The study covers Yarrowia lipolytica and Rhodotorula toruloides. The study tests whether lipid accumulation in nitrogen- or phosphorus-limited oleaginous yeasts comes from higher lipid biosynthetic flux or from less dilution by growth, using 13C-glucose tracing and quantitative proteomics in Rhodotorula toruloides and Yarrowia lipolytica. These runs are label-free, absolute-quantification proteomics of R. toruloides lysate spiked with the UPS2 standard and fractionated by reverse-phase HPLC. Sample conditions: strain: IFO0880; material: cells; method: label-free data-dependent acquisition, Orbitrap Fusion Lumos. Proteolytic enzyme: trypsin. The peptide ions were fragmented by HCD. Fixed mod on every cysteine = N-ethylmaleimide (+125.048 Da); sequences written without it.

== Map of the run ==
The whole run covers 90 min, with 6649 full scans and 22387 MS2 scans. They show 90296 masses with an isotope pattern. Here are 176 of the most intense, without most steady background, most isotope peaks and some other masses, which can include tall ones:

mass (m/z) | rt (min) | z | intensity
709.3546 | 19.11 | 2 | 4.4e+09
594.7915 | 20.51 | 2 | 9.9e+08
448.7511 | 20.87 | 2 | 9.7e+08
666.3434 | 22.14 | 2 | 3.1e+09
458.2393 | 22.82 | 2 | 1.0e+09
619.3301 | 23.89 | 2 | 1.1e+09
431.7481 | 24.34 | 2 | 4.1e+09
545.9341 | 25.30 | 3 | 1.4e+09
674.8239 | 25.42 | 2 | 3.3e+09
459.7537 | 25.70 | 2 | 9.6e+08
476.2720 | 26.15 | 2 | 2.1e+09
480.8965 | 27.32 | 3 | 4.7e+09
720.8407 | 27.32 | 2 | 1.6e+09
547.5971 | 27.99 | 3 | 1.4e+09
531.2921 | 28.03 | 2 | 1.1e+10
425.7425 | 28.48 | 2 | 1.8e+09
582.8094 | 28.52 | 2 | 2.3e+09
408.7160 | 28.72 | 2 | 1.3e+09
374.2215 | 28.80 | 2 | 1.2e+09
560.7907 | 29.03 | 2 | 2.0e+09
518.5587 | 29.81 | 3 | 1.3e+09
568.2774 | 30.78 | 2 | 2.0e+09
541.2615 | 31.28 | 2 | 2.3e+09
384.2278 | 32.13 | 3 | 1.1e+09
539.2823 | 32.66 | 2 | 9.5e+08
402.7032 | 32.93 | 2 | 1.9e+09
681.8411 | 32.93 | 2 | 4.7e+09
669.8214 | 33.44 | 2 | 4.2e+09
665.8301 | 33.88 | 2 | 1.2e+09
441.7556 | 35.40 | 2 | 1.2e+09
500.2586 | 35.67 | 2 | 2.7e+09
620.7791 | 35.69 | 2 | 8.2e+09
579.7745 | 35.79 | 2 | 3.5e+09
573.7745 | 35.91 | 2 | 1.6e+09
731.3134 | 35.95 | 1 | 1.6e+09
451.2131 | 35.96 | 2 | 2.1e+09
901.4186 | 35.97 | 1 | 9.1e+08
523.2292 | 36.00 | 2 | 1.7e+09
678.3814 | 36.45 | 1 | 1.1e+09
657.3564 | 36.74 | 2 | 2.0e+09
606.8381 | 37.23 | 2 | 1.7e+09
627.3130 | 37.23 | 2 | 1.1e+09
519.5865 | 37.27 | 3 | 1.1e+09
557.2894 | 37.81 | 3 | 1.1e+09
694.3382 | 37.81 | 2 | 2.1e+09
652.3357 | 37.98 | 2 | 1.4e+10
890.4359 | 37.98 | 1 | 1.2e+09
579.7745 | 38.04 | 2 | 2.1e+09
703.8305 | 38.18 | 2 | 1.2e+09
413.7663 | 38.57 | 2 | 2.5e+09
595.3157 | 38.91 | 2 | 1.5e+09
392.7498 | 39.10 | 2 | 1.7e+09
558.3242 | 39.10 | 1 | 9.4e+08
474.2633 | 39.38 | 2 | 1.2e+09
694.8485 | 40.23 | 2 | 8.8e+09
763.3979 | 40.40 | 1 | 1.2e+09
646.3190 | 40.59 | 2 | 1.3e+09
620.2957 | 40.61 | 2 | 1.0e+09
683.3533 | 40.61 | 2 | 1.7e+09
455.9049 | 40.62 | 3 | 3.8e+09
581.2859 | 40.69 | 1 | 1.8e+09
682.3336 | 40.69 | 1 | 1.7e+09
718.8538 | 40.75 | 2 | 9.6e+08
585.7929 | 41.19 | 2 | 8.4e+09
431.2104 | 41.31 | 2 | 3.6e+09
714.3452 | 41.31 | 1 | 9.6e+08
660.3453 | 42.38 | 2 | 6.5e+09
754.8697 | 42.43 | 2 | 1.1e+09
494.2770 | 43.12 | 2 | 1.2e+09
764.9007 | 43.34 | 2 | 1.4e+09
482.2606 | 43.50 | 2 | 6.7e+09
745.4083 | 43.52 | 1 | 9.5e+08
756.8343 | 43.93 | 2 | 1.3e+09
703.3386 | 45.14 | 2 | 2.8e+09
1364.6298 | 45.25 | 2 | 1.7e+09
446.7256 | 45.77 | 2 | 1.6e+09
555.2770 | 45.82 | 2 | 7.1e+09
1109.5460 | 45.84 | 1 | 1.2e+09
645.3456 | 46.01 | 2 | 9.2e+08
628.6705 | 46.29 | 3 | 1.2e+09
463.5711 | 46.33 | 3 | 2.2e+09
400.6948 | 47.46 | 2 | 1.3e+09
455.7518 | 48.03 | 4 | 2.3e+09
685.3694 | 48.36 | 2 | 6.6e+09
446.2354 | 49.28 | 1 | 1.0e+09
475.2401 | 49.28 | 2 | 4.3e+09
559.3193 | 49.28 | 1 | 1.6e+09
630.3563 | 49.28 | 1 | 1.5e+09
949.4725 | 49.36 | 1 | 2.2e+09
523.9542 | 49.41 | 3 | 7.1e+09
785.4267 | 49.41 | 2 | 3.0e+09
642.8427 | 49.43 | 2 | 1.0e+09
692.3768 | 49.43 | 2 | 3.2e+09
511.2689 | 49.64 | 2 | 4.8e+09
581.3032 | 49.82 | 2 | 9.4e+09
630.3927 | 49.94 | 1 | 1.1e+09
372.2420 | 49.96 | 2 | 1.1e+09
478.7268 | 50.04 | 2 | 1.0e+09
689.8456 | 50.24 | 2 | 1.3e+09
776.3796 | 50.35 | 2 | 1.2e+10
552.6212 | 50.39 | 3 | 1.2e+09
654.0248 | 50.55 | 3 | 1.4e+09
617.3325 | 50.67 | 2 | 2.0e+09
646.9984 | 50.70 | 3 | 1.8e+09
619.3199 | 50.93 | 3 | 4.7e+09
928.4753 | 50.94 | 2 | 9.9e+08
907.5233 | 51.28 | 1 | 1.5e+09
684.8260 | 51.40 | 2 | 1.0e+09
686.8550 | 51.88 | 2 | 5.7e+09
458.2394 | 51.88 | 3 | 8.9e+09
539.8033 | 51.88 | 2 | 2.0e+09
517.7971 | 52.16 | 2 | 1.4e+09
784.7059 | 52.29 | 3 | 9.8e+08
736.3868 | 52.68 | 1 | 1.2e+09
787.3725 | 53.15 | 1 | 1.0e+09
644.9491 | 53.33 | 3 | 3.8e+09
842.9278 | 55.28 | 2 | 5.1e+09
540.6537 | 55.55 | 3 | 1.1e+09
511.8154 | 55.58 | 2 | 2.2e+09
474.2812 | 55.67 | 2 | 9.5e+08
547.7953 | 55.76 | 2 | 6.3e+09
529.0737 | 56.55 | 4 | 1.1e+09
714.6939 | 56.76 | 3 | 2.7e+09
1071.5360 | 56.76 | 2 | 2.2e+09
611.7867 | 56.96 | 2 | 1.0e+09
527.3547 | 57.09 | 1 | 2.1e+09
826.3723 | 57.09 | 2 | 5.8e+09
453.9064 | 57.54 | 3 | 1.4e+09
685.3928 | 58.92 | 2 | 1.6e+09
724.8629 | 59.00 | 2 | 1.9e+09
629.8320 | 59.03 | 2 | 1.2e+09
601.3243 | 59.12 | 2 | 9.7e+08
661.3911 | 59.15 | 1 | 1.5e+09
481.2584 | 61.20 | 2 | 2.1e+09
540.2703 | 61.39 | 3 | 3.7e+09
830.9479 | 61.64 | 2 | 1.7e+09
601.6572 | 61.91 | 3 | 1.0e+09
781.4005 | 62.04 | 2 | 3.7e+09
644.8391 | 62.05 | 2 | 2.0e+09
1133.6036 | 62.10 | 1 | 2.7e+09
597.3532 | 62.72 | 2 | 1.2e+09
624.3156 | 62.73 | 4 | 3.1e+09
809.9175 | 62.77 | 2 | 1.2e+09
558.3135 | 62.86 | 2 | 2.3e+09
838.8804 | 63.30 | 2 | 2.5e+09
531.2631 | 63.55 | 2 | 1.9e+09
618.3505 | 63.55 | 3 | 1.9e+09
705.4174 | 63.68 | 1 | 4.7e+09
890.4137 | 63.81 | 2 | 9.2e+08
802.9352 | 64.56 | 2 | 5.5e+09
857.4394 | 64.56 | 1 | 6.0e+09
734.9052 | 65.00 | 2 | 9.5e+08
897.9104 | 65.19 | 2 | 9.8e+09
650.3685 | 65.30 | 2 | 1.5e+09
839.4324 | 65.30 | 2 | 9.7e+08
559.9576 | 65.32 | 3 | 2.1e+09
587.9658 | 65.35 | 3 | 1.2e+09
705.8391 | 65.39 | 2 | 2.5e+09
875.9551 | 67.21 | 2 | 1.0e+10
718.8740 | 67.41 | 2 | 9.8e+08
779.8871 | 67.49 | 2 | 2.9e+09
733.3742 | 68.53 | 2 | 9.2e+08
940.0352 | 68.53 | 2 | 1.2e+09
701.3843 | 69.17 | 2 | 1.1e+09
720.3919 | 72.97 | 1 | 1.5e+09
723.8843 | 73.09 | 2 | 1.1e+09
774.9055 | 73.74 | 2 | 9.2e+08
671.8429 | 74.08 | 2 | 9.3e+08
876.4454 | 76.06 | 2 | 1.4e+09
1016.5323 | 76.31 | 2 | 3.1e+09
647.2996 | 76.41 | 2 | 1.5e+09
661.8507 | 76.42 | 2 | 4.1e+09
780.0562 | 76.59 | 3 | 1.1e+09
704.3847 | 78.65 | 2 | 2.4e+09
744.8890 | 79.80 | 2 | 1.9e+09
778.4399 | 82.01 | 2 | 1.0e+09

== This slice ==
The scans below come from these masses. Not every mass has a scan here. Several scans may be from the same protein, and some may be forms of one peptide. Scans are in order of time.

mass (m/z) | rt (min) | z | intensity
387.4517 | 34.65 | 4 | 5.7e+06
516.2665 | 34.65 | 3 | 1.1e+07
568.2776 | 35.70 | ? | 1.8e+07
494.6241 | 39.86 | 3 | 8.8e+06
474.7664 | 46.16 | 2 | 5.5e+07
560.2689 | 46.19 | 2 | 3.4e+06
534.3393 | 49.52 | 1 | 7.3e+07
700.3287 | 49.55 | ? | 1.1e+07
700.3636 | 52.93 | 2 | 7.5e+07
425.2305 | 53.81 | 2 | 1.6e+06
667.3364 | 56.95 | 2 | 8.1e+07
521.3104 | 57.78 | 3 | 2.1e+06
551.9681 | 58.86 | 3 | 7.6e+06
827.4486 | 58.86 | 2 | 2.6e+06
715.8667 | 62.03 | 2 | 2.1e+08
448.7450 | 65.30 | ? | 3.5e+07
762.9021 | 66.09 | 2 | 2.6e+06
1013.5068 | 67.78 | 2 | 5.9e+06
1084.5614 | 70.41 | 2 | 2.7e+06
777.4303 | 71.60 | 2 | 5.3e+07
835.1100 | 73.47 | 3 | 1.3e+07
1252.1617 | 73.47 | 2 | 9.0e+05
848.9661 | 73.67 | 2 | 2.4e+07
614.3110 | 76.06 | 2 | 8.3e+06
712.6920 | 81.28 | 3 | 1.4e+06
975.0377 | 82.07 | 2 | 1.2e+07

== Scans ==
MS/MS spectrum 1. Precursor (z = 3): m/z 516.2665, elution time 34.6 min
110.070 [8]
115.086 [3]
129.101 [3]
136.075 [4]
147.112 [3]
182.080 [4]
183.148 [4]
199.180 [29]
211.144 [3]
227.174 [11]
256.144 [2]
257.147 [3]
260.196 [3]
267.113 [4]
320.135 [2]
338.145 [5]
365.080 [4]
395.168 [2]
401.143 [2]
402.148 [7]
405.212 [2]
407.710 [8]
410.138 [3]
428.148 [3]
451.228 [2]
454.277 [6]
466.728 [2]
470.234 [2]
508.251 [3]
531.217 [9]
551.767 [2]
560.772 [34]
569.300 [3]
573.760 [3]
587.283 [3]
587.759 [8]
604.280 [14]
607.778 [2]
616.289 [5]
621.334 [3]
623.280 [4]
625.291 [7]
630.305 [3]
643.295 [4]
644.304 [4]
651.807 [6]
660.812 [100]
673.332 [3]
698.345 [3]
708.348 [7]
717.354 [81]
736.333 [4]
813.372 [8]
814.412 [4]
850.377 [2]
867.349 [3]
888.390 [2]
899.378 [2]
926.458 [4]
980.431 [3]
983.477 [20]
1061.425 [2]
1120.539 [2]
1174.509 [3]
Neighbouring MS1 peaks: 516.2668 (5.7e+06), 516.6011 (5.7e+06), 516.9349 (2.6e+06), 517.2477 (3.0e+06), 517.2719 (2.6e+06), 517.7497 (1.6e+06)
Fragment assignments: 147.112 [y1 +K] | 260.196 [y2 +I] | 454.277 [y4 +GH] | 569.300 [y5 +D] | 698.345 [y6 +E] | 813.372 [y7 +D] | 926.458 [y8 +L] | 983.477 [y9 +G] | 1120.539 [y10 +H] | 560.772 [y10^2] | 625.291 [y11^2 +E] | 660.812 [y12^2 +A] | 717.354 [y13^2 +L] | 227.174 [b2 +IL] | 621.334 [b6] | 644.304 [b12^2] | 129.101 [y1-H2O] | 551.767 [y10-H2O^2] | 616.289 [y11-H2O^2] | 651.807 [y12-H2O^2] | 708.348 [y13-H2O^2] | 199.180 [a2] | 320.135 [AEH-H2O internal] | 338.145 [AEH internal] | 395.168 [AEHG internal] | 451.228 [LAEH internal] | 110.070 [imm. H]
Best match: ILAEHGLDEDGHIK (confidence 99%)
Source protein: Tubulin beta chain (RHTO0S_06e07888g, A0A061AWI8)

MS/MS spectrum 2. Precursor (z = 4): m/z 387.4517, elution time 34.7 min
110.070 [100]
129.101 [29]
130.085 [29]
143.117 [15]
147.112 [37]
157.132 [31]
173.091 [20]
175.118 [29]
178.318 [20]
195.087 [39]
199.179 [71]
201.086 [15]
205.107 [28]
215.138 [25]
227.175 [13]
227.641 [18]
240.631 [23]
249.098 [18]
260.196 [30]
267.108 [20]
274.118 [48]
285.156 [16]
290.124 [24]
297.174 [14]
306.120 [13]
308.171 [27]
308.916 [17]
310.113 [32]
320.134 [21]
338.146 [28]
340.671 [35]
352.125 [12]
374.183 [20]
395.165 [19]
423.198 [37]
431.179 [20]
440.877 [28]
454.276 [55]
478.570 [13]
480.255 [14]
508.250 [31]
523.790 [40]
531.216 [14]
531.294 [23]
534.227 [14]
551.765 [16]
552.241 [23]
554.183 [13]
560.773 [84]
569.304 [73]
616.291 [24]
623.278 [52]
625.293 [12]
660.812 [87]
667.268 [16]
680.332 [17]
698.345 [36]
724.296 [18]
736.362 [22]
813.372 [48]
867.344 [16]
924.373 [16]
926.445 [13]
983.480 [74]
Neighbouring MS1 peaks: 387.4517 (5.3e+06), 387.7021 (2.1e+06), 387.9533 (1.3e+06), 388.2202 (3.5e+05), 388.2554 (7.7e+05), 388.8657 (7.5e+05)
The same neutral mass as scan 1, at another charge and at about the same time. Shared peaks include scan 1's y5, y6, y7, y8, y9, y10^2, y11^2 and y12^2.
Fragment assignments: 147.112 [y1 +K] | 260.196 [y2 +I] | 454.276 [y4 +GH] | 227.641 [y4^2] | 569.304 [y5 +D] | 285.156 [y5^2] | 698.345 [y6 +E] | 813.372 [y7 +D] | 926.445 [y8 +L] | 983.480 [y9 +G] | 560.773 [y10^2 +H] | 374.183 [y10^3] | 625.293 [y11^2 +E] | 660.812 [y12^2 +A] | 440.877 [y12^3] | 478.570 [y13^3 +L] | 227.175 [b2 +IL] | 129.101 [y1-H2O] | 130.085 [y1-NH3] | 680.332 [y6-H2O] | 340.671 [y6-H2O^2] | 551.765 [y10-H2O^2] | 616.291 [y11-H2O^2] | 199.179 [a2] | 173.091 [AE-CO internal] | 195.087 [HG internal] | 201.086 [AE internal] | 249.098 [EH-H2O internal] | 267.108 [EH internal] | 308.171 [HGL internal] | 310.113 [DGH internal] | 320.134 [AEH-H2O internal] | 338.146 [AEH internal] | 395.165 [AEHG internal] | 423.198 [HGLD internal] | 110.070 [imm. H]
Best match: ILAEHGLDEDGHIK (confidence 99%)
Source protein: Tubulin beta chain (RHTO0S_06e07888g, A0A061AWI8)

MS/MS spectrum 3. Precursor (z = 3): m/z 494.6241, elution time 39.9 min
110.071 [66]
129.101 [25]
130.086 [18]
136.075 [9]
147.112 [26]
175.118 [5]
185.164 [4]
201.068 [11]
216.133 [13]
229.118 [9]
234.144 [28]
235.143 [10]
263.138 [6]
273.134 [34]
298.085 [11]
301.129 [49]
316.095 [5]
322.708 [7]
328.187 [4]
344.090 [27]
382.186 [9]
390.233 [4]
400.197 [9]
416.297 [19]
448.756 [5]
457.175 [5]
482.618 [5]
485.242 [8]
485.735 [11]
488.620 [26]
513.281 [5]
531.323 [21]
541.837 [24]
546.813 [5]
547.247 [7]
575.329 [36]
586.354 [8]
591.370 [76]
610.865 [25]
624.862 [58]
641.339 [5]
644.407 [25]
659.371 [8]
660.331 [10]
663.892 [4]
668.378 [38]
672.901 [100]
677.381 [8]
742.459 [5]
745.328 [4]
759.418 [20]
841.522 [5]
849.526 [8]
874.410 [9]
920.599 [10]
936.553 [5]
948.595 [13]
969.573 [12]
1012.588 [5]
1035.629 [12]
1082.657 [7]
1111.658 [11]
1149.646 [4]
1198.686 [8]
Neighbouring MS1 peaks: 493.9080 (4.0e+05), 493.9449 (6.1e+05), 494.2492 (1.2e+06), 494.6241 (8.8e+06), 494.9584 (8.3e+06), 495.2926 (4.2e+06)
Fragment assignments: 147.112 [y1 +K] | 234.144 [y2 +S] | 390.233 [y4 +GV] | 586.354 [y6 +PV] | 742.459 [y7 +R] | 841.522 [y8 +V] | 969.573 [y9 +Q] | 1082.657 [y10 +I] | 541.837 [y10^2] | 591.370 [y11^2 +V] | 672.901 [y12^2 +Y] | 301.129 [b2 +HY] | 400.197 [b3 +V] | 513.281 [b4 +I] | 641.339 [b5 +Q] | 448.756 [b7^2 +VR] | 546.813 [b9^2 +PV] | 1149.646 [b10 +G] | 575.329 [b10^2] | 624.862 [b11^2 +V] | 668.378 [b12^2 +S] | 129.101 [y1-H2O] | 130.086 [y1-NH3] | 216.133 [y2-H2O] | 663.892 [y12-H2O^2] | 382.186 [b3-H2O] | 659.371 [b12-H2O^2] | 273.134 [a2] | 488.620 [parent-H2O^3] | 235.143 [YV-CO internal] | 263.138 [YV internal] | 110.071 [imm. H] | 136.075 [imm. Y]
Best match: HYVIQVRPVGVSK (confidence 99%)
Source protein: Brix domain-domain containing protein (AAT19DRAFT_13673, A0A2T0AC85)

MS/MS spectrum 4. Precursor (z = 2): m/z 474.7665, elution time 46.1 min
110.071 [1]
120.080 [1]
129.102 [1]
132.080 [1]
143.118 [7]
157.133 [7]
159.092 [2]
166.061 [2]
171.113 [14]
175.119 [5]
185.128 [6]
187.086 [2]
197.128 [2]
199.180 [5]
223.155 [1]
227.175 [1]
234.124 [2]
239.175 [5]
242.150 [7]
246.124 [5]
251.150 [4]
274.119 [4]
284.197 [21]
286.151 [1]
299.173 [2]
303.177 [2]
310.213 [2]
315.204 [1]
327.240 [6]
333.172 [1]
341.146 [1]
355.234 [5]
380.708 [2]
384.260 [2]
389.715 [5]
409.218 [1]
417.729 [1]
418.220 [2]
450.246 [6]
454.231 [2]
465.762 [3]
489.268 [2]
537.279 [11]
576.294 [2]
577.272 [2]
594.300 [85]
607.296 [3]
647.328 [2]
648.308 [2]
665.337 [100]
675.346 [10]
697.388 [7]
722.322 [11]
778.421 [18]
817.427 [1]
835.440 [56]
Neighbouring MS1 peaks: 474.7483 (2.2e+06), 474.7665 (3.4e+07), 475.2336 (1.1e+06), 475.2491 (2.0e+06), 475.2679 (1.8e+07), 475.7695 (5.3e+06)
Fragment assignments: 175.119 [y1 +R] | 303.177 [y2 +Q] | 450.246 [y3 +F] | 537.279 [y4 +S] | 594.300 [y5 +G] | 665.337 [y6 +A] | 333.172 [y6^2] | 778.421 [y7 +L] | 389.715 [y7^2] | 835.440 [y8 +G] | 418.220 [y8^2] | 171.113 [b2 +LG] | 284.197 [b3 +L] | 355.234 [b4 +A] | 286.151 [y2-NH3] | 576.294 [y5-H2O] | 577.272 [y5-NH3] | 647.328 [y6-H2O] | 648.308 [y6-NH3] | 380.708 [y7-H2O^2] | 817.427 [y8-H2O] | 409.218 [y8-H2O^2] | 143.118 [a2] | 327.240 [a4] | 465.762 [parent-H2O^2] | 157.133 [LA-CO internal] | 185.128 [LA internal] | 242.150 [GLA internal] | 299.173 [GLAG internal] | 120.080 [imm. F]
Best match: LGLAGSFQR (confidence 99%)
Source protein: Folylpolyglutamate synthase (AAT19DRAFT_14803, A0A2T0A8V6)

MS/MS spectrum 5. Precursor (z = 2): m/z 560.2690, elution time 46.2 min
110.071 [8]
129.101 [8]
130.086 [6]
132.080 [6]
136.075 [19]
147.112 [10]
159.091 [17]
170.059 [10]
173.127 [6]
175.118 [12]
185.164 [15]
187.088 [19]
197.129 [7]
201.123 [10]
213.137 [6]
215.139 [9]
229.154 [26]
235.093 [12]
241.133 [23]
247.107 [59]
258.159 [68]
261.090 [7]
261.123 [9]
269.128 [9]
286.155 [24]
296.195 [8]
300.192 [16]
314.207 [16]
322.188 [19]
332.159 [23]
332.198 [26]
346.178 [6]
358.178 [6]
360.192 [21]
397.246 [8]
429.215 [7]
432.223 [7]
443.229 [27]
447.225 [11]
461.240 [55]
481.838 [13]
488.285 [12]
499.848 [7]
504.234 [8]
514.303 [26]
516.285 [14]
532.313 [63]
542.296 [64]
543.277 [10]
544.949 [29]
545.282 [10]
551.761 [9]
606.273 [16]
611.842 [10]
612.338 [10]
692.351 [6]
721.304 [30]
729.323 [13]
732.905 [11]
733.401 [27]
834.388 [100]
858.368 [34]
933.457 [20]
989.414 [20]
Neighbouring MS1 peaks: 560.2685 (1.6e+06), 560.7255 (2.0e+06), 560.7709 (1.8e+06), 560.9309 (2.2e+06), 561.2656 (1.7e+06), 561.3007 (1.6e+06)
Fragment assignments: 147.112 [y1 +K] | 606.273 [y5] | 721.304 [y6 +D] | 834.388 [y7 +I] | 933.457 [y8 +V] | 286.155 [b2 +WV] | 129.101 [y1-H2O] | 130.086 [y1-NH3] | 258.159 [a2] | 551.761 [parent-NH3^2] | 159.091 [imm. W]
Best match: WVIDTDQDK (confidence 95%)
Source protein: Uncharacterized protein (Rt10032_c11g4621, A0A511KM64)

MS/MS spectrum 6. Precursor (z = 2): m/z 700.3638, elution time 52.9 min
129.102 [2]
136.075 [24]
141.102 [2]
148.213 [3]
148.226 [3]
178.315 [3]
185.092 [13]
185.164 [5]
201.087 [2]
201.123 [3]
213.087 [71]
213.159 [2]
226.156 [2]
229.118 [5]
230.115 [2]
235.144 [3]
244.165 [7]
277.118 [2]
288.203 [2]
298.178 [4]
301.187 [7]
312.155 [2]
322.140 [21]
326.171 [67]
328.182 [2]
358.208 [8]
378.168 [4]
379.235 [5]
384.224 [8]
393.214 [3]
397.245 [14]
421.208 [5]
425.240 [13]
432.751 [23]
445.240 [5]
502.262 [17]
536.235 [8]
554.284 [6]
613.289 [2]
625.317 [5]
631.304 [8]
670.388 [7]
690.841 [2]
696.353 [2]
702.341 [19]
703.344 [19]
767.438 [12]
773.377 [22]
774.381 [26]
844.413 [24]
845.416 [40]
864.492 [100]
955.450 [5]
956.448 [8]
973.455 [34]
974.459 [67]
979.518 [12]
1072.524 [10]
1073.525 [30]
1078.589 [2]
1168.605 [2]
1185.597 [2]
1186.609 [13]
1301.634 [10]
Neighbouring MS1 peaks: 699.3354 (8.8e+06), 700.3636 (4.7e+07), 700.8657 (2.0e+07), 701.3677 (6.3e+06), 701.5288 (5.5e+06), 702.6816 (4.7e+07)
Fragment assignments: 288.203 [y2 +IR] | 670.388 [y6] | 767.438 [y7 +P] | 384.224 [y7^2] | 864.492 [y8 +P] | 432.751 [y8^2] | 979.518 [y9 +D] | 1078.589 [y10 +V] | 322.140 [b3 +TGY] | 421.208 [b4 +V] | 536.235 [b5 +D] | 393.214 [a4] | 312.155 [VDP internal] | 378.168 [YVD internal] | 136.075 [imm. Y]
Best match: TGYVDPPPGVEIR (confidence 99%)
Source protein: quinol--cytochrome-c reductase (RHTO0S_01e16226g, A0A061AGC8)

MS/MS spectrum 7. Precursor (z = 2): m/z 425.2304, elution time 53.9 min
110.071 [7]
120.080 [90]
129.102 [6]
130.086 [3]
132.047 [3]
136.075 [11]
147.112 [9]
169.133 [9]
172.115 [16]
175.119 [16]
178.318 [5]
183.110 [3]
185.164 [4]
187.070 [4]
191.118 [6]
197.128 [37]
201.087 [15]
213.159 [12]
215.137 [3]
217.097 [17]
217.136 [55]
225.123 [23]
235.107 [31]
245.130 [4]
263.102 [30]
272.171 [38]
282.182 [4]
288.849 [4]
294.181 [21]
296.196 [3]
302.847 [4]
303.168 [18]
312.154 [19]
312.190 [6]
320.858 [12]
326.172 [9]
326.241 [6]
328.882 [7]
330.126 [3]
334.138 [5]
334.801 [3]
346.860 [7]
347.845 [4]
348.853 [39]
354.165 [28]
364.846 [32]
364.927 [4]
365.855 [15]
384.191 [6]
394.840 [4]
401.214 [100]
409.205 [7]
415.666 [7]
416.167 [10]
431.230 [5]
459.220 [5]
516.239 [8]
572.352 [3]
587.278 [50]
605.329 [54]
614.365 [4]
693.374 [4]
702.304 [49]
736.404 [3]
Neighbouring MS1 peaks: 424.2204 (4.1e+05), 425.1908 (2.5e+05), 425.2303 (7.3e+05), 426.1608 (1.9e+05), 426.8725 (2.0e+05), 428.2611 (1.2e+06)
Fragment assignments: no assignments
Best match: unknown

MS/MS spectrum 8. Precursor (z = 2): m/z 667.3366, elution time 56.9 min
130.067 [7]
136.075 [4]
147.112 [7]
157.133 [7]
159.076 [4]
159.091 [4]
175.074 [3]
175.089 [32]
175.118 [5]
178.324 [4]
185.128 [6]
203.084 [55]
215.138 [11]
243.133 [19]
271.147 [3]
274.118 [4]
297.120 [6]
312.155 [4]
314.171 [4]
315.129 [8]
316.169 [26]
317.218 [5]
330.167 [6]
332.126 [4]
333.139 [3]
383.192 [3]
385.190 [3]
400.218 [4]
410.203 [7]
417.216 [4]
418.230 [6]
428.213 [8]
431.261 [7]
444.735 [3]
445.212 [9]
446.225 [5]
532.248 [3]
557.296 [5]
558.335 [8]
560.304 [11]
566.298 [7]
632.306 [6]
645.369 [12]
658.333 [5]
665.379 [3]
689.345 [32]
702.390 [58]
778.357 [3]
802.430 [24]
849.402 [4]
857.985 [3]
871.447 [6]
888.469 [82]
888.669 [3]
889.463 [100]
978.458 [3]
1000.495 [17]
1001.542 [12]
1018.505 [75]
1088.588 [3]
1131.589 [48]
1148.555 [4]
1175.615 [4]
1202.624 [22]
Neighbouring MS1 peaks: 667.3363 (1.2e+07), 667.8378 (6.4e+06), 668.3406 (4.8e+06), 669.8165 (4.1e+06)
Fragment assignments: 147.112 [y1 +K] | 317.218 [y3 +GI] | 431.261 [y4 +N] | 560.304 [y5 +E] | 689.345 [y6 +E] | 802.430 [y7 +L] | 889.463 [y8 +S] | 1018.505 [y9 +E] | 1131.589 [y10 +L] | 566.298 [y10^2] | 1202.624 [y11 +A] | 203.084 [b2 +MA] | 316.169 [b3 +L] | 445.212 [b4 +E] | 532.248 [b5 +S] | 871.447 [y8-H2O] | 1000.495 [y9-H2O] | 557.296 [y10-H2O^2] | 175.089 [a2] | 417.216 [a4] | 658.333 [parent-H2O^2] | 157.133 [AL-CO internal] | 185.128 [AL internal] | 215.138 [LE-CO internal] | 243.133 [LE internal] | 312.155 [LES-H2O internal] | 314.171 [ALE internal] | 330.167 [LES internal]
Best match: MALESLEENGIK (confidence 99%)
Source protein: hydroxyacid-oxoacid transhydrogenase (Rt10032_c07g3046, A0A511KF75)
Looks chimeric with: ASSSLWGSGAAALR (2+), giving 159.076 [b2] | 175.118 [y1] | 333.139 [b4] | 446.225 [b5] | 558.335 [y6] | 632.306 [b6] | 645.369 [y7] | 702.390 [y8] | 888.469 [y9] | 1088.588 [y11] | 1175.615 [y12]

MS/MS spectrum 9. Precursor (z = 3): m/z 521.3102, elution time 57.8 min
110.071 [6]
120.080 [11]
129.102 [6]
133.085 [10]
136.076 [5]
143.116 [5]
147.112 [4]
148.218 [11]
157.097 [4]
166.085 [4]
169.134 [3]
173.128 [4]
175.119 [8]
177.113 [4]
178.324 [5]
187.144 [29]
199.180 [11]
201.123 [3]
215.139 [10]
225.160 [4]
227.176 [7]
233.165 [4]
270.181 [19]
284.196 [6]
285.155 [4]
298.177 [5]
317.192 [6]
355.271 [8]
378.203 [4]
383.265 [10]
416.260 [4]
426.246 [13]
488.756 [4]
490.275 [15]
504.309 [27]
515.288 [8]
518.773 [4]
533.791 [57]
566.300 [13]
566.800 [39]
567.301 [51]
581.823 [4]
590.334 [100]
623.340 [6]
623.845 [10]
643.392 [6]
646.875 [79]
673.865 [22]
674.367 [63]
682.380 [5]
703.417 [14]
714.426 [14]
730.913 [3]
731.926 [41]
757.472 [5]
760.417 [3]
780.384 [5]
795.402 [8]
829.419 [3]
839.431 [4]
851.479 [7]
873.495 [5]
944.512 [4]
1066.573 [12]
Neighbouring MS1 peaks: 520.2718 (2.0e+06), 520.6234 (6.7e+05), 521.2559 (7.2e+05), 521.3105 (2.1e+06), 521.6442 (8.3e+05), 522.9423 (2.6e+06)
Fragment assignments: 175.119 [y1 +R] | 317.192 [y3 +AA] | 416.260 [y4 +V] | 643.392 [y6 +NL] | 714.426 [y7 +A] | 851.479 [y8 +H] | 426.246 [y8^2] | 490.275 [y10^2 +GA] | 1066.573 [y11 +S] | 533.791 [y11^2] | 590.334 [y12^2 +L] | 646.875 [y13^2 +I] | 703.417 [y14^2 +I] | 731.926 [y15^2 +G] | 157.097 [b2 +VG] | 270.181 [b3 +I] | 383.265 [b4 +I] | 581.823 [y12-NH3^2] | 129.102 [a2] | 355.271 [a4] | 173.128 [LS-CO internal] | 199.180 [II-CO internal] | 201.123 [LS internal] | 227.176 [II internal] | 284.196 [GII internal] | 110.071 [imm. H]
Best match: VGIILSGAHANLVAAR (confidence 99%)
Source protein: Uncharacterized protein (FGENESH: predicted gene_5.224, A0A0K3CD47)

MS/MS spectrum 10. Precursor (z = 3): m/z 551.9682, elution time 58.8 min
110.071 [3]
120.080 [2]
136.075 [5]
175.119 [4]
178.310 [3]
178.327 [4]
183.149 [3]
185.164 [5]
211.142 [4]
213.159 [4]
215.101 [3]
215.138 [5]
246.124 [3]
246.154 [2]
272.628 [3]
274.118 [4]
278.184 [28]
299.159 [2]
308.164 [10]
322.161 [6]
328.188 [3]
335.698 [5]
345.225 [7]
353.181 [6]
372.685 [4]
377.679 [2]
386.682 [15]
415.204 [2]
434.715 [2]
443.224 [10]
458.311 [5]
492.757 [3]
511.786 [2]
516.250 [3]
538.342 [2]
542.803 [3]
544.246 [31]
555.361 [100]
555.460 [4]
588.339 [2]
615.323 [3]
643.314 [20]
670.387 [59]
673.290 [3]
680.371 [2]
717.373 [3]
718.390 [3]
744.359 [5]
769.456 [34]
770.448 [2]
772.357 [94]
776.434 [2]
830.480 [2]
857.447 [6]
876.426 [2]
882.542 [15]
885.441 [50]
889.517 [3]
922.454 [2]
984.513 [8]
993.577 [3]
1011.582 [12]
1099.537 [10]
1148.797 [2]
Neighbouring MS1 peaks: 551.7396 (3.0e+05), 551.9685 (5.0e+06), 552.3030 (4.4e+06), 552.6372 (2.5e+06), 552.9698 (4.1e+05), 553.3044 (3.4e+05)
Fragment assignments: 175.119 [y1 +R] | 246.154 [y2 +A] | 345.225 [y3 +V] | 458.311 [y4 +L] | 555.361 [y5 +P] | 278.184 [y5^2] | 670.387 [y6 +D] | 335.698 [y6^2] | 769.456 [y7 +V] | 882.542 [y8 +I] | 1011.582 [y9 +E] | 415.204 [b4] | 544.246 [b5 +E] | 272.628 [b5^2] | 643.314 [b6 +V] | 322.161 [b6^2] | 772.357 [b7 +E] | 386.682 [b7^2] | 885.441 [b8 +I] | 443.224 [b8^2] | 984.513 [b9 +V] | 492.757 [b9^2] | 1099.537 [b10 +D] | 993.577 [y9-H2O] | 377.679 [b7-H2O^2] | 434.715 [b8-NH3^2] | 516.250 [a5] | 615.323 [a6] | 744.359 [a7] | 857.447 [a8] | 183.149 [PL-CO internal] | 185.164 [IV-CO internal] | 211.142 [PL internal] | 213.159 [IV internal] | 215.101 [VD internal] | 328.188 [IVD internal]
Best match: SRGNEVEIVDPLVAR (confidence 99%)
Source protein: Proteophosphoglycan ppg4 (AAT19DRAFT_15538, A0A2T0A7H0)

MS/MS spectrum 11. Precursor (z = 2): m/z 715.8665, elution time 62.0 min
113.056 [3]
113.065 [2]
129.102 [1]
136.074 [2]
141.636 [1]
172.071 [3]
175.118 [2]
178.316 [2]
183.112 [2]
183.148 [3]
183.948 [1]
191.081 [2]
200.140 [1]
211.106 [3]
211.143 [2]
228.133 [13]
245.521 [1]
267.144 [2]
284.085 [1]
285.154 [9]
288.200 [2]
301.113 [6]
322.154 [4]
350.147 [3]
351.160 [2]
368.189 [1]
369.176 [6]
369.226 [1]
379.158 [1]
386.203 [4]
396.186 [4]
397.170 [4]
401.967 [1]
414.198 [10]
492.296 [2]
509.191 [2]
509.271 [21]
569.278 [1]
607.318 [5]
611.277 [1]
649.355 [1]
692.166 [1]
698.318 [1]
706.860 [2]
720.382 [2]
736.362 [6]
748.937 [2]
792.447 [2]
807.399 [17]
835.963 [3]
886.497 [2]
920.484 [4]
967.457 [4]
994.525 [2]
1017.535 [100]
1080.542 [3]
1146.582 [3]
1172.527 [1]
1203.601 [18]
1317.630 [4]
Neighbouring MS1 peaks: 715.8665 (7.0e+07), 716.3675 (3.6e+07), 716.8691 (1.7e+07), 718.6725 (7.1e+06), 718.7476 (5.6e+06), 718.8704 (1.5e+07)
Fragment assignments: 175.118 [y1 +R] | 492.296 [y4 +VFA] | 607.318 [y5 +D] | 736.362 [y6 +E] | 807.399 [y7 +A] | 920.484 [y8 +I] | 1017.535 [y9 +P] | 509.271 [y9^2] | 1146.582 [y10 +E] | 1203.601 [y11 +G] | 1317.630 [y12 +N] | 228.133 [b2 +IN] | 285.154 [b3 +G] | 414.198 [b4 +E] | 211.106 [b2-NH3] | 267.144 [b3-H2O] | 396.186 [b4-H2O] | 397.170 [b4-NH3] | 200.140 [a2] | 386.203 [a4] | 706.860 [parent-H2O^2] | 172.071 [NG internal] | 183.148 [PI-CO internal] | 211.143 [PI internal] | 301.113 [NGE internal]
Best match: INGEPIAEDVFAR (confidence 99%)
Source protein: Folylpolyglutamate synthase (AAT19DRAFT_14803, A0A2T0A8V6)

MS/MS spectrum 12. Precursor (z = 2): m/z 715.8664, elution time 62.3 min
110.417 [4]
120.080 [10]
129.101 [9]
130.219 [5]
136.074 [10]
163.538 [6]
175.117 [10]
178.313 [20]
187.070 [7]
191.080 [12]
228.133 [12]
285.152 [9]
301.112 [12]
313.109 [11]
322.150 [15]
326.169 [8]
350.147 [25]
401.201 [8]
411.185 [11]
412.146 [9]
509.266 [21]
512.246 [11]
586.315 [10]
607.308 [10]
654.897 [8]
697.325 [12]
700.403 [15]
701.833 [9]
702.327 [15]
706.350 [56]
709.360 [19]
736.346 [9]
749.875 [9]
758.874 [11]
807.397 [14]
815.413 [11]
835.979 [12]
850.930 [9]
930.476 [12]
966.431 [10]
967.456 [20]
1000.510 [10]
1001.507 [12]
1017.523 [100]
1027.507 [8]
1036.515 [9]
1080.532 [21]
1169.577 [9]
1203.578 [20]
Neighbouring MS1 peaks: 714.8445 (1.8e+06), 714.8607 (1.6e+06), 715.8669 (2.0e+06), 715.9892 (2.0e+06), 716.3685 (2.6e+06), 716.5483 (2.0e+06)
Same precursor as scan 11 and at about the same time. Shared peaks include that scan's b3, y1, y5, y6, y7, y9, y9^2 and y11.
Fragment assignments: 175.117 [y1 +R] | 607.308 [y5] | 736.346 [y6 +E] | 807.397 [y7 +A] | 1017.523 [y9 +PI] | 509.266 [y9^2] | 1203.578 [y11 +GE] | 228.133 [b2 +IN] | 285.152 [b3 +G] | 1000.510 [y9-NH3] | 301.112 [NGE internal] | 120.080 [imm. F] | 1001.507 [y9-NH3 isotope]
Best match: INGEPIAEDVFAR (confidence 99%)
Source protein: Folylpolyglutamate synthase (AAT19DRAFT_14803, A0A2T0A8V6)

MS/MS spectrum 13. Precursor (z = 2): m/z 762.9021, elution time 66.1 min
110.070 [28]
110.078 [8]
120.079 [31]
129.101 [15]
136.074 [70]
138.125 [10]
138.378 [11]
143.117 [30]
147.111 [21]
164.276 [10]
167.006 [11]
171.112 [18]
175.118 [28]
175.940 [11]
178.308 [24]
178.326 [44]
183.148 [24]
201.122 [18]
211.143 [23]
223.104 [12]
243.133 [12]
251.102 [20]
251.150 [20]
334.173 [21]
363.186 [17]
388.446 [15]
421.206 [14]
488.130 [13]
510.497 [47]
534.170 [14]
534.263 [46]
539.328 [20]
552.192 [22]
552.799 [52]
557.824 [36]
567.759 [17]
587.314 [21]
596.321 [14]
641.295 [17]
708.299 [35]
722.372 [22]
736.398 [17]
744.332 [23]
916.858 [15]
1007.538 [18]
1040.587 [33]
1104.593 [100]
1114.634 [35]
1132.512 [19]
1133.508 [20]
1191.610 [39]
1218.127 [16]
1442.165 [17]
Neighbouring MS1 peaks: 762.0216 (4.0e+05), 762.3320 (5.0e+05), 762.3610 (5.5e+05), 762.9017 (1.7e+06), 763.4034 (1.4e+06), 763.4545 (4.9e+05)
Fragment assignments: 147.111 [y1 +K] | 363.186 [y3 +SE] | 736.398 [y6 +M(+15.99)LL] | 1007.538 [y9 +TGI] | 1104.593 [y10 +P] | 552.799 [y10^2] | 1191.610 [y11 +S] | 596.321 [y11^2] | 171.112 [b2 +AV] | 334.173 [b3 +Y] | 421.206 [b4 +S] | 129.101 [y1-H2O] | 1040.587 [y10-CH4SO] | 587.314 [y11-H2O^2] | 143.117 [a2] | 136.074 [imm. Y]
Best match: AVYSPTGIM(+15.99)LLSEK (confidence 95%)
Source protein: Fungal specific transcription factor domain-domain containing protein (AAT19DRAFT_11658, A0A2S9ZW80)

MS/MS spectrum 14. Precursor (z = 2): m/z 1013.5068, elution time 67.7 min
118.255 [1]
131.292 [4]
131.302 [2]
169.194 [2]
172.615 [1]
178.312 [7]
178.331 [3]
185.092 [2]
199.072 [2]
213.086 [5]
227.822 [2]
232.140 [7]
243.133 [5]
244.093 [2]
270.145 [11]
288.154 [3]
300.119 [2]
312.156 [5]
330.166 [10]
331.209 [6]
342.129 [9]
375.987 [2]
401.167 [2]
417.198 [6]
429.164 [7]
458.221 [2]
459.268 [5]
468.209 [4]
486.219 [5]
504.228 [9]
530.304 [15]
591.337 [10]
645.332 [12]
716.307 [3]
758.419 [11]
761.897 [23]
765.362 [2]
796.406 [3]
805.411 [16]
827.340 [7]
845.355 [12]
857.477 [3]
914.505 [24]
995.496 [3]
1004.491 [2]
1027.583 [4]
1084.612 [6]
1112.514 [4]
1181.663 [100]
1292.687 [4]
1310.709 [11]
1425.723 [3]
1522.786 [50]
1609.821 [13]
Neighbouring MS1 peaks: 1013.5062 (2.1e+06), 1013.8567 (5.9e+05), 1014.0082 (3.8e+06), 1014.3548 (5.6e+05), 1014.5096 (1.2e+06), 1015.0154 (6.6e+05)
Fragment assignments: no assignments
Best match: unknown

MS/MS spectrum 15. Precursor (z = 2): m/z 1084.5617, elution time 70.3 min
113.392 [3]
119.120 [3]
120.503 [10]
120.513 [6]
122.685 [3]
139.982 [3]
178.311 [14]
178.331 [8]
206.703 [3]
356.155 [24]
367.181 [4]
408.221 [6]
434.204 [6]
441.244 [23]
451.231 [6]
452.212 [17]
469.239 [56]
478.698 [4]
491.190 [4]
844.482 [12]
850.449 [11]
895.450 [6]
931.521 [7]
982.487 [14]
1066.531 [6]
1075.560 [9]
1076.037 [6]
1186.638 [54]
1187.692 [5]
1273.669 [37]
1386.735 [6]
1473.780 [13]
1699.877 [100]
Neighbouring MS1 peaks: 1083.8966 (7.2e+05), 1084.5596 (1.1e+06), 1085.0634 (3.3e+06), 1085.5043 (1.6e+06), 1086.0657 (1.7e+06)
Fragment assignments: 844.482 [y8] | 931.521 [y9 +S] | 1186.638 [y12 +PAS] | 1273.669 [y13 +S] | 1386.735 [y14 +L] | 1473.780 [y15 +S] | 1699.877 [y17 +PE] | 850.449 [y17^2] | 356.155 [b4] | 469.239 [b5 +I] | 895.450 [b9] | 982.487 [b10 +S] | 451.231 [b5-H2O] | 452.212 [b5-NH3] | 441.244 [a5] | 1075.560 [parent-H2O^2] | 1076.037 [parent-NH3^2]
Best match: PGSNIPESLSPASSPSLASLTR (confidence 90%)
Source protein: ubiquitinyl hydrolase 1 (FGENESH: predicted gene_1.391, A0A0K3C7S1)

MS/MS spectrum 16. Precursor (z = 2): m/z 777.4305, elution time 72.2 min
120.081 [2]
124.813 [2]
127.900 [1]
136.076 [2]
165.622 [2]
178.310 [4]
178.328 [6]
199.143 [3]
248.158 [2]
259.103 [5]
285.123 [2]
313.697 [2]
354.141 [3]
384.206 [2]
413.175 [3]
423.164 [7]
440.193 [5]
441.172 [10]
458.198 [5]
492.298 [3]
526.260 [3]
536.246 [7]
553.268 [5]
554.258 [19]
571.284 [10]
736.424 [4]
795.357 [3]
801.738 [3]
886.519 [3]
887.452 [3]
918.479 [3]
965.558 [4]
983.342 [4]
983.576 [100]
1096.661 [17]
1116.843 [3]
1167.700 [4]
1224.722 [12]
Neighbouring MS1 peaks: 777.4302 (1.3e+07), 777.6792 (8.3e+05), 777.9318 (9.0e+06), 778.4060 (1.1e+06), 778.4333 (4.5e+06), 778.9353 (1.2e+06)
Fragment assignments: 248.158 [y2 +TK] | 886.519 [y8] | 983.576 [y9 +P] | 492.298 [y9^2] | 1096.661 [y10 +L] | 1167.700 [y11 +A] | 1224.722 [y12 +G] | 259.103 [b3 +SGN] | 458.198 [b6 +AGA] | 571.284 [b7 +L] | 965.558 [y9-H2O] | 440.193 [b6-H2O] | 441.172 [b6-NH3] | 553.268 [b7-H2O] | 554.258 [b7-NH3]
Best match: SGNAGALPPDLSLITK (confidence 90%)
Source protein: quinol--cytochrome-c reductase (RHTO0S_01e16226g, A0A061AGC8)

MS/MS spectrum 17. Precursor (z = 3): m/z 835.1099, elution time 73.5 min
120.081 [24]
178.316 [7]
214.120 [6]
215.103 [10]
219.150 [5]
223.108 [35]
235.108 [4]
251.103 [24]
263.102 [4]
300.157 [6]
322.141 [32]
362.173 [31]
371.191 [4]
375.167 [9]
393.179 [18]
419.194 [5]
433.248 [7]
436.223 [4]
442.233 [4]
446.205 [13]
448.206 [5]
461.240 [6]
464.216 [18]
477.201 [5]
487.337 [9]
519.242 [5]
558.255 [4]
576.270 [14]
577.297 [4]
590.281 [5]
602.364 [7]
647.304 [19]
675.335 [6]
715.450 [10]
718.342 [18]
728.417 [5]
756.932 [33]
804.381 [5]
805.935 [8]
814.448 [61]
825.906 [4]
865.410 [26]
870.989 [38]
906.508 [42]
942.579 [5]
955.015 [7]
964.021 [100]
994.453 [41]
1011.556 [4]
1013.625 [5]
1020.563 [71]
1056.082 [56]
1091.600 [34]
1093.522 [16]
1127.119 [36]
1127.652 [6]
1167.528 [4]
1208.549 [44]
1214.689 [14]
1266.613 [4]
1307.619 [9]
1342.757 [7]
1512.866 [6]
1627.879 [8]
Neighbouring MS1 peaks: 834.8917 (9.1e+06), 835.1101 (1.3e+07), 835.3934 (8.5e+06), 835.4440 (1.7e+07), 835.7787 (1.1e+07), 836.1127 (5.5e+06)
Fragment assignments: 487.337 [y4] | 602.364 [y5 +D] | 715.450 [y6 +I] | 942.579 [y8 +QV] | 1127.652 [y10 +NA] | 1214.689 [y11 +S] | 1342.757 [y12 +Q] | 728.417 [y13^2 +L] | 1512.866 [y14 +G] | 756.932 [y14^2] | 1627.879 [y15 +N(+0.98)] | 814.448 [y15^2] | 870.989 [y16^2 +L] | 906.508 [y17^2 +A] | 964.021 [y18^2 +D] | 1020.563 [y19^2 +I] | 1056.082 [y20^2 +A] | 1091.600 [y21^2 +A] | 1127.119 [y22^2 +A] | 251.103 [b2 +SY] | 322.141 [b3 +A] | 393.179 [b4 +A] | 464.216 [b5 +A] | 577.297 [b6 +I] | 805.935 [y15-NH3^2] | 955.015 [y18-H2O^2] | 1011.556 [y19-H2O^2] | 375.167 [b4-H2O] | 446.205 [b5-H2O] | 223.108 [a2] | 436.223 [a5] | 214.120 [AAA internal] | 235.108 [YA internal] | 300.157 [AID internal] | 371.191 [AAID internal]
Best match: SYAAAIDALN(+0.98)GLQSNAQVIDAIRK (confidence 99%)
Source protein: Folylpolyglutamate synthase (AAT19DRAFT_14803, A0A2T0A8V6)

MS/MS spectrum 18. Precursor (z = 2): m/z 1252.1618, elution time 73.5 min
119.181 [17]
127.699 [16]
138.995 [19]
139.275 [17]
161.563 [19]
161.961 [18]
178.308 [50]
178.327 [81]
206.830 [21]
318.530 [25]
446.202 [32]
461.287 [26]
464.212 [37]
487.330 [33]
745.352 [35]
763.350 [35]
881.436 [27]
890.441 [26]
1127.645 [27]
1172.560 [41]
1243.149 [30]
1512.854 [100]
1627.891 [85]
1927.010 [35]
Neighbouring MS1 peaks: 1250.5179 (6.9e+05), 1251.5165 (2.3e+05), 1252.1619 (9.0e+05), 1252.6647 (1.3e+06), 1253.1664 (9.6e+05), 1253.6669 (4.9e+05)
The same neutral mass as scan 17, at another charge and at about the same time. Shared peaks include scan 17's b5, y4, y10, y14 and y15.
Fragment assignments: 487.330 [y4] | 1127.645 [y10] | 1512.854 [y14] | 1627.891 [y15 +N(+0.98)] | 1927.010 [y18 +DAL] | 464.212 [b5] | 763.350 [b8 +IDA] | 446.202 [b5-H2O] | 745.352 [b8-H2O] | 1243.149 [parent-H2O^2]
Best match: SYAAAIDALN(+0.98)GLQSNAQVIDAIRK (confidence 85%)
Source protein: Folylpolyglutamate synthase (AAT19DRAFT_14803, A0A2T0A8V6)

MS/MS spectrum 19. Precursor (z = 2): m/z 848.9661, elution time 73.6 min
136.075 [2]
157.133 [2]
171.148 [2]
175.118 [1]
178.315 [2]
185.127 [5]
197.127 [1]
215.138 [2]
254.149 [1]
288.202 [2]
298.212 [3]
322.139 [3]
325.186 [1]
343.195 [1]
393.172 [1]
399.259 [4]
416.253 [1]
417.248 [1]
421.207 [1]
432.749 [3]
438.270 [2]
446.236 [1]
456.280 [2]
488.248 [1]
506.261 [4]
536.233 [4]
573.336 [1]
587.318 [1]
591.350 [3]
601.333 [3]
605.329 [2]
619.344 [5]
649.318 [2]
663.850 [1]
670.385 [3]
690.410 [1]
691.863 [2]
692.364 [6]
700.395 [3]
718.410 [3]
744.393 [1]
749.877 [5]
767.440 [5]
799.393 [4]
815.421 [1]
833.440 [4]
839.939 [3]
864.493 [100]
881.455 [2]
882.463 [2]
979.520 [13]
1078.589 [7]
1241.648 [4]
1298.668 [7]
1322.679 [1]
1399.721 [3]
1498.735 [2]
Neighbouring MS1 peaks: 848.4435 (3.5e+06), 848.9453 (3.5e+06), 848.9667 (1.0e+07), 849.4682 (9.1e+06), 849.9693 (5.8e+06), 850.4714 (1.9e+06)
Against scan 6, this peptide measures about 297.20 Da heavier. Recurring here: scan 6's y2, y6, y7, y8, y8^2, y9 and y10. Moved by the same mass: scan 6's b3 to 619.344 (b6 here), b4 to 718.410 (b7 here), b5 to 833.440 (b8 here).
Fragment assignments: 175.118 [y1 +R] | 288.202 [y2 +I] | 417.248 [y3 +E] | 573.336 [y5 +GV] | 670.385 [y6 +P] | 767.440 [y7 +P] | 864.493 [y8 +P] | 432.749 [y8^2] | 979.520 [y9 +D] | 1078.589 [y10 +V] | 1241.648 [y11 +Y] | 1298.668 [y12 +G] | 1399.721 [y13 +T] | 185.127 [b2 +AL] | 298.212 [b3 +L] | 399.259 [b4 +T] | 456.280 [b5 +G] | 619.344 [b6 +Y] | 718.410 [b7 +V] | 833.440 [b8 +D] | 438.270 [b5-H2O] | 601.333 [b6-H2O] | 700.395 [b7-H2O] | 815.421 [b8-H2O] | 157.133 [a2] | 591.350 [a6] | 197.127 [LT-H2O internal] | 215.138 [LT internal] | 254.149 [PGV internal] | 322.139 [TGY internal] | 421.207 [TGYV internal] | 136.075 [imm. Y]
Best match: ALLTGYVDPPPGVEIR (confidence 99%)
Source protein: quinol--cytochrome-c reductase (RHTO0S_01e16226g, A0A061AGC8)

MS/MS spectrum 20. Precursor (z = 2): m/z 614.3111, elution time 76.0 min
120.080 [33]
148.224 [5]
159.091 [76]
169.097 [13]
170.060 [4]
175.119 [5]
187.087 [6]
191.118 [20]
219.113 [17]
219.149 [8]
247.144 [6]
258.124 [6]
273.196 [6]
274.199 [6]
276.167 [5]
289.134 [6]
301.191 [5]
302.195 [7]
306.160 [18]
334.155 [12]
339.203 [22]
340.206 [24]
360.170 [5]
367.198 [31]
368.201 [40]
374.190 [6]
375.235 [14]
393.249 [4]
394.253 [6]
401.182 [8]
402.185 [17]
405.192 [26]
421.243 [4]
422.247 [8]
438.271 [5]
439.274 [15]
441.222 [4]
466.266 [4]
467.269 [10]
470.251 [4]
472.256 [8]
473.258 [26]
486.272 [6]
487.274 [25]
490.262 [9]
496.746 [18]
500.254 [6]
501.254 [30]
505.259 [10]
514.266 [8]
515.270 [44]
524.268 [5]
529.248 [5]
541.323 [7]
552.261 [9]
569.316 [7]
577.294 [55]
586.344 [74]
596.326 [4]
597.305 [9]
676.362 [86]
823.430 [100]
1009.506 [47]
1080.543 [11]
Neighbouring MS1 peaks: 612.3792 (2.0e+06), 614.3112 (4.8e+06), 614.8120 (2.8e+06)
Fragment assignments: 175.119 [y1 +R] | 276.167 [y2 +T] | 375.235 [y3 +V] | 490.262 [y4 +D] | 577.294 [y5 +S] | 676.362 [y6 +V] | 823.430 [y7 +F] | 1009.506 [y8 +W] | 505.259 [y8^2] | 1080.543 [y9 +A] | 219.113 [b2 +FA] | 405.192 [b3 +W] | 552.261 [b4 +F] | 472.256 [y4-H2O] | 496.746 [y8-NH3^2] | 191.118 [a2] | 524.268 [a4] | 219.149 [FV-CO internal] | 247.144 [FV internal] | 258.124 [AW internal] | 306.160 [WF-CO internal] | 334.155 [WF internal] | 120.080 [imm. F] | 159.091 [imm. W]
Best match: FAWFVSDVTR (confidence 99%)
Source protein: Sugar phosphate phosphatase (RHTO0S_19e01222g, A0A061BH11)

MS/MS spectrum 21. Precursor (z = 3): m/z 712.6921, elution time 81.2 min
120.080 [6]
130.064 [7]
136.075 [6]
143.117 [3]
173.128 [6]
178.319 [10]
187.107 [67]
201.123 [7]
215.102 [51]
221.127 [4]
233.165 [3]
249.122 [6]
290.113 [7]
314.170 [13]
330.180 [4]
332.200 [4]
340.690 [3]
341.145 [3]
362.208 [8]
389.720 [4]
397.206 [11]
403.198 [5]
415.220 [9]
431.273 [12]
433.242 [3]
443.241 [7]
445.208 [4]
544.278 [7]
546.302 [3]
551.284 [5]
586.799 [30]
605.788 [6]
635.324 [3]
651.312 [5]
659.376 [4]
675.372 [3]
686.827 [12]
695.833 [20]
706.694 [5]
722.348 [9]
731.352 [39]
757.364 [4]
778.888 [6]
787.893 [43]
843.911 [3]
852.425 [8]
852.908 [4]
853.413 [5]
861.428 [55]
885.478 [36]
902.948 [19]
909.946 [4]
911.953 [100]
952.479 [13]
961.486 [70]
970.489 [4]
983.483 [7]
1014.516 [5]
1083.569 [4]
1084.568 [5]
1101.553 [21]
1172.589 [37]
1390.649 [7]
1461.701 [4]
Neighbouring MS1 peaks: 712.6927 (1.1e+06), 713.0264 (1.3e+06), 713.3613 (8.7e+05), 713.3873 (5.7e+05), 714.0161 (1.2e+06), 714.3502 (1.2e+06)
Fragment assignments: 431.273 [y3 +QRK] | 546.302 [y4 +D] | 659.376 [y5 +L] | 885.478 [y7 +PE] | 443.241 [y7^2] | 1014.516 [y8 +E] | 1101.553 [y9 +S] | 551.284 [y9^2] | 1172.589 [y10 +A] | 586.799 [y10^2] | 1390.649 [y11 +W(+31.99)] | 695.833 [y11^2] | 1461.701 [y12 +A] | 731.352 [y12^2] | 787.893 [y13^2 +L] | 861.428 [y14^2 +F] | 911.953 [y15^2 +T] | 961.486 [y16^2 +V] | 215.102 [b2 +DV] | 314.170 [b3 +V] | 415.220 [b4 +T] | 675.372 [b6 +FL] | 686.827 [y11-H2O^2] | 722.348 [y12-H2O^2] | 778.888 [y13-H2O^2] | 852.425 [y14-H2O^2] | 852.908 [y14-NH3^2] | 902.948 [y15-H2O^2] | 952.479 [y16-H2O^2] | 397.206 [b4-H2O] | 544.278 [b5-H2O] | 187.107 [a2] | 706.694 [parent-H2O^3] | 173.128 [VT-CO internal] | 201.123 [VT internal] | 221.127 [TF-CO internal] | 249.122 [TF internal] | 290.113 [AW(+31.99) internal] | 332.200 [FLA internal] | 362.208 [TFL internal] | 403.198 [LAW(+31.99) internal] | 433.242 [TFLA internal] | 120.080 [imm. F] | 853.413 [y14-NH3^2 isotope]
Best match: DVVTFLAW(+31.99)ASEPELDQRK (confidence 90%)
Source protein: quinol--cytochrome-c reductase (RHTO0S_01e16226g, A0A061AGC8)

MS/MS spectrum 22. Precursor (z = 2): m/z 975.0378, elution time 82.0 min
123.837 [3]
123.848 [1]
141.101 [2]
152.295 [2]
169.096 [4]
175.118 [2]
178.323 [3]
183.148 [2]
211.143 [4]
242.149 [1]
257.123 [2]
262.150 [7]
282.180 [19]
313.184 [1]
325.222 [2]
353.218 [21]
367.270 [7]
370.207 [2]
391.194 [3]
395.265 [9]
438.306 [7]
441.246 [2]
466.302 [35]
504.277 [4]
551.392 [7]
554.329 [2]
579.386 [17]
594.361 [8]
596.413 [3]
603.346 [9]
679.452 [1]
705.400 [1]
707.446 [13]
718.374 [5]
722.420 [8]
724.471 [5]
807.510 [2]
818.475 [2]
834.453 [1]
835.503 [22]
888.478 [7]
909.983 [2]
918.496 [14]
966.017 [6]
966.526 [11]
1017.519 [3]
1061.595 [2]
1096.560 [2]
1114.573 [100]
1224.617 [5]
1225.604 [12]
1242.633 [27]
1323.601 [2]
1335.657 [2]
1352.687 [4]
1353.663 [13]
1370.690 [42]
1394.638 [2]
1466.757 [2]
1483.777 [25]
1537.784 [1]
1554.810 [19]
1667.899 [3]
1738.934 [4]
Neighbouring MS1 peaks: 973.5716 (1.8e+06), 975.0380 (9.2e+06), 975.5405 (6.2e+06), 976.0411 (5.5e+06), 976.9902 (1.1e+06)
Fragment assignments: 175.118 [y1 +R] | 262.150 [y2 +S] | 391.194 [y3 +E] | 504.277 [y4 +L] | 603.346 [y5 +V] | 718.374 [y6 +D] | 888.478 [y8 +GL] | 1017.519 [y9 +E] | 1114.573 [y10 +P] | 1242.633 [y11 +Q] | 1370.690 [y12 +Q] | 1483.777 [y13 +I] | 1554.810 [y14 +A] | 1667.899 [y15 +L] | 834.453 [y15^2] | 1738.934 [y16 +A] | 918.496 [y17^2 +P] | 211.143 [b2 +IP] | 282.180 [b3 +A] | 395.265 [b4 +L] | 466.302 [b5 +A] | 579.386 [b6 +I] | 707.446 [b7 +Q] | 835.503 [b8 +Q] | 1061.595 [b10 +PE] | 1096.560 [y10-H2O] | 1224.617 [y11-H2O] | 1225.604 [y11-NH3] | 1352.687 [y12-H2O] | 1353.663 [y12-NH3] | 1466.757 [y13-NH3] | 1537.784 [y14-NH3] | 909.983 [y17-NH3^2] | 818.475 [b8-NH3] | 183.148 [a2] | 367.270 [a4] | 438.306 [a5] | 551.392 [a6] | 679.452 [a7] | 807.510 [a8] | 966.526 [parent-NH3^2] | 141.101 [PA-CO internal] | 169.096 [PA internal] | 242.149 [IQ internal] | 257.123 [QQ internal] | 313.184 [AIQ internal] | 353.218 [PALA internal] | 370.207 [IQQ internal] | 441.246 [AIQQ internal] | 594.361 [PALAIQ internal]
Best match: IPALAIQQPEGLDVLESR (confidence 99%)
Source protein: Folylpolyglutamate synthase (AAT19DRAFT_14803, A0A2T0A8V6)

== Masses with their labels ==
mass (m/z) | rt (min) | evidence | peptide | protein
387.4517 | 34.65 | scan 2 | ILAEHGLDEDGHIK | Tubulin beta chain (A0A061AWI8)
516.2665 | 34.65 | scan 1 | ILAEHGLDEDGHIK | Tubulin beta chain (A0A061AWI8)
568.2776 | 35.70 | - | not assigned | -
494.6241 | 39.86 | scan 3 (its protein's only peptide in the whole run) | HYVIQVRPVGVSK | Brix domain-domain containing protein (A0A2T0AC85) (rests on one peptide)
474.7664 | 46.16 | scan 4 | LGLAGSFQR | Folylpolyglutamate synthase (A0A2T0A8V6)
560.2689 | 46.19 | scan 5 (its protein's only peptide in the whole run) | WVIDTDQDK | Uncharacterized protein (A0A511KM64) (rests on one peptide)
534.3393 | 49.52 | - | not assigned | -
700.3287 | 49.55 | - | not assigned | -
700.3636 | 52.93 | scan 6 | TGYVDPPPGVEIR | quinol--cytochrome-c reductase (A0A061AGC8)
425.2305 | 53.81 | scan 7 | not assigned | -
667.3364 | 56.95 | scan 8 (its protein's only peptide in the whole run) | MALESLEENGIK | hydroxyacid-oxoacid transhydrogenase (A0A511KF75) (rests on one peptide)
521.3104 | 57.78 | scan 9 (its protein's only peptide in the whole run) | VGIILSGAHANLVAAR | Uncharacterized protein (A0A0K3CD47) (rests on one peptide)
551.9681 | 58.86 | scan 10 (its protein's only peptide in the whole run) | SRGNEVEIVDPLVAR | Proteophosphoglycan ppg4 (A0A2T0A7H0) (rests on one peptide)
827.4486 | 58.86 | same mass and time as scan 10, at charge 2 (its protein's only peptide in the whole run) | SRGNEVEIVDPLVAR | Proteophosphoglycan ppg4 (A0A2T0A7H0) (rests on one peptide)
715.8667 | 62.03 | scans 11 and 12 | INGEPIAEDVFAR | Folylpolyglutamate synthase (A0A2T0A8V6)
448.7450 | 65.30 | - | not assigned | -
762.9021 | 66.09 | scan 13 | AVYSPTGIM(+15.99)LLSEK | Fungal specific transcription factor domain-domain containing protein (A0A2S9ZW80)
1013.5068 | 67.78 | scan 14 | not assigned | -
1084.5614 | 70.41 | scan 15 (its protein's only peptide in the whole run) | PGSNIPESLSPASSPSLASLTR | ubiquitinyl hydrolase 1 (A0A0K3C7S1) (rests on one peptide)
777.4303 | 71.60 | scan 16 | SGNAGALPPDLSLITK | quinol--cytochrome-c reductase (A0A061AGC8)
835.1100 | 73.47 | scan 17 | SYAAAIDALN(+0.98)GLQSNAQVIDAIRK | Folylpolyglutamate synthase (A0A2T0A8V6)
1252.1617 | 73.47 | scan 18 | SYAAAIDALN(+0.98)GLQSNAQVIDAIRK | Folylpolyglutamate synthase (A0A2T0A8V6)
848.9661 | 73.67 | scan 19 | ALLTGYVDPPPGVEIR | quinol--cytochrome-c reductase (A0A061AGC8)
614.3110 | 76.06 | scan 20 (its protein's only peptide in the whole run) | FAWFVSDVTR | Sugar phosphate phosphatase (A0A061BH11) (rests on one peptide)
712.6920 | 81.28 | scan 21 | DVVTFLAW(+31.99)ASEPELDQRK | quinol--cytochrome-c reductase (A0A061AGC8)
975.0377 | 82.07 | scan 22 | IPALAIQQPEGLDVLESR | Folylpolyglutamate synthase (A0A2T0A8V6)

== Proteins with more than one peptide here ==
- Scans 4, 11, 12, 17, 18 and 22: 4 peptides of Folylpolyglutamate synthase (AAT19DRAFT_14803, A0A2T0A8V6). These scans cover residues 23-46, 124-136, 237-254 and 277-285 of its 548 residues.
- Scans 6, 16, 19 and 21: 4 peptides of quinol--cytochrome-c reductase (RHTO0S_01e16226g, A0A061AGC8). These scans cover residues 176-191, 202-217 and 258-275 of its 315 residues.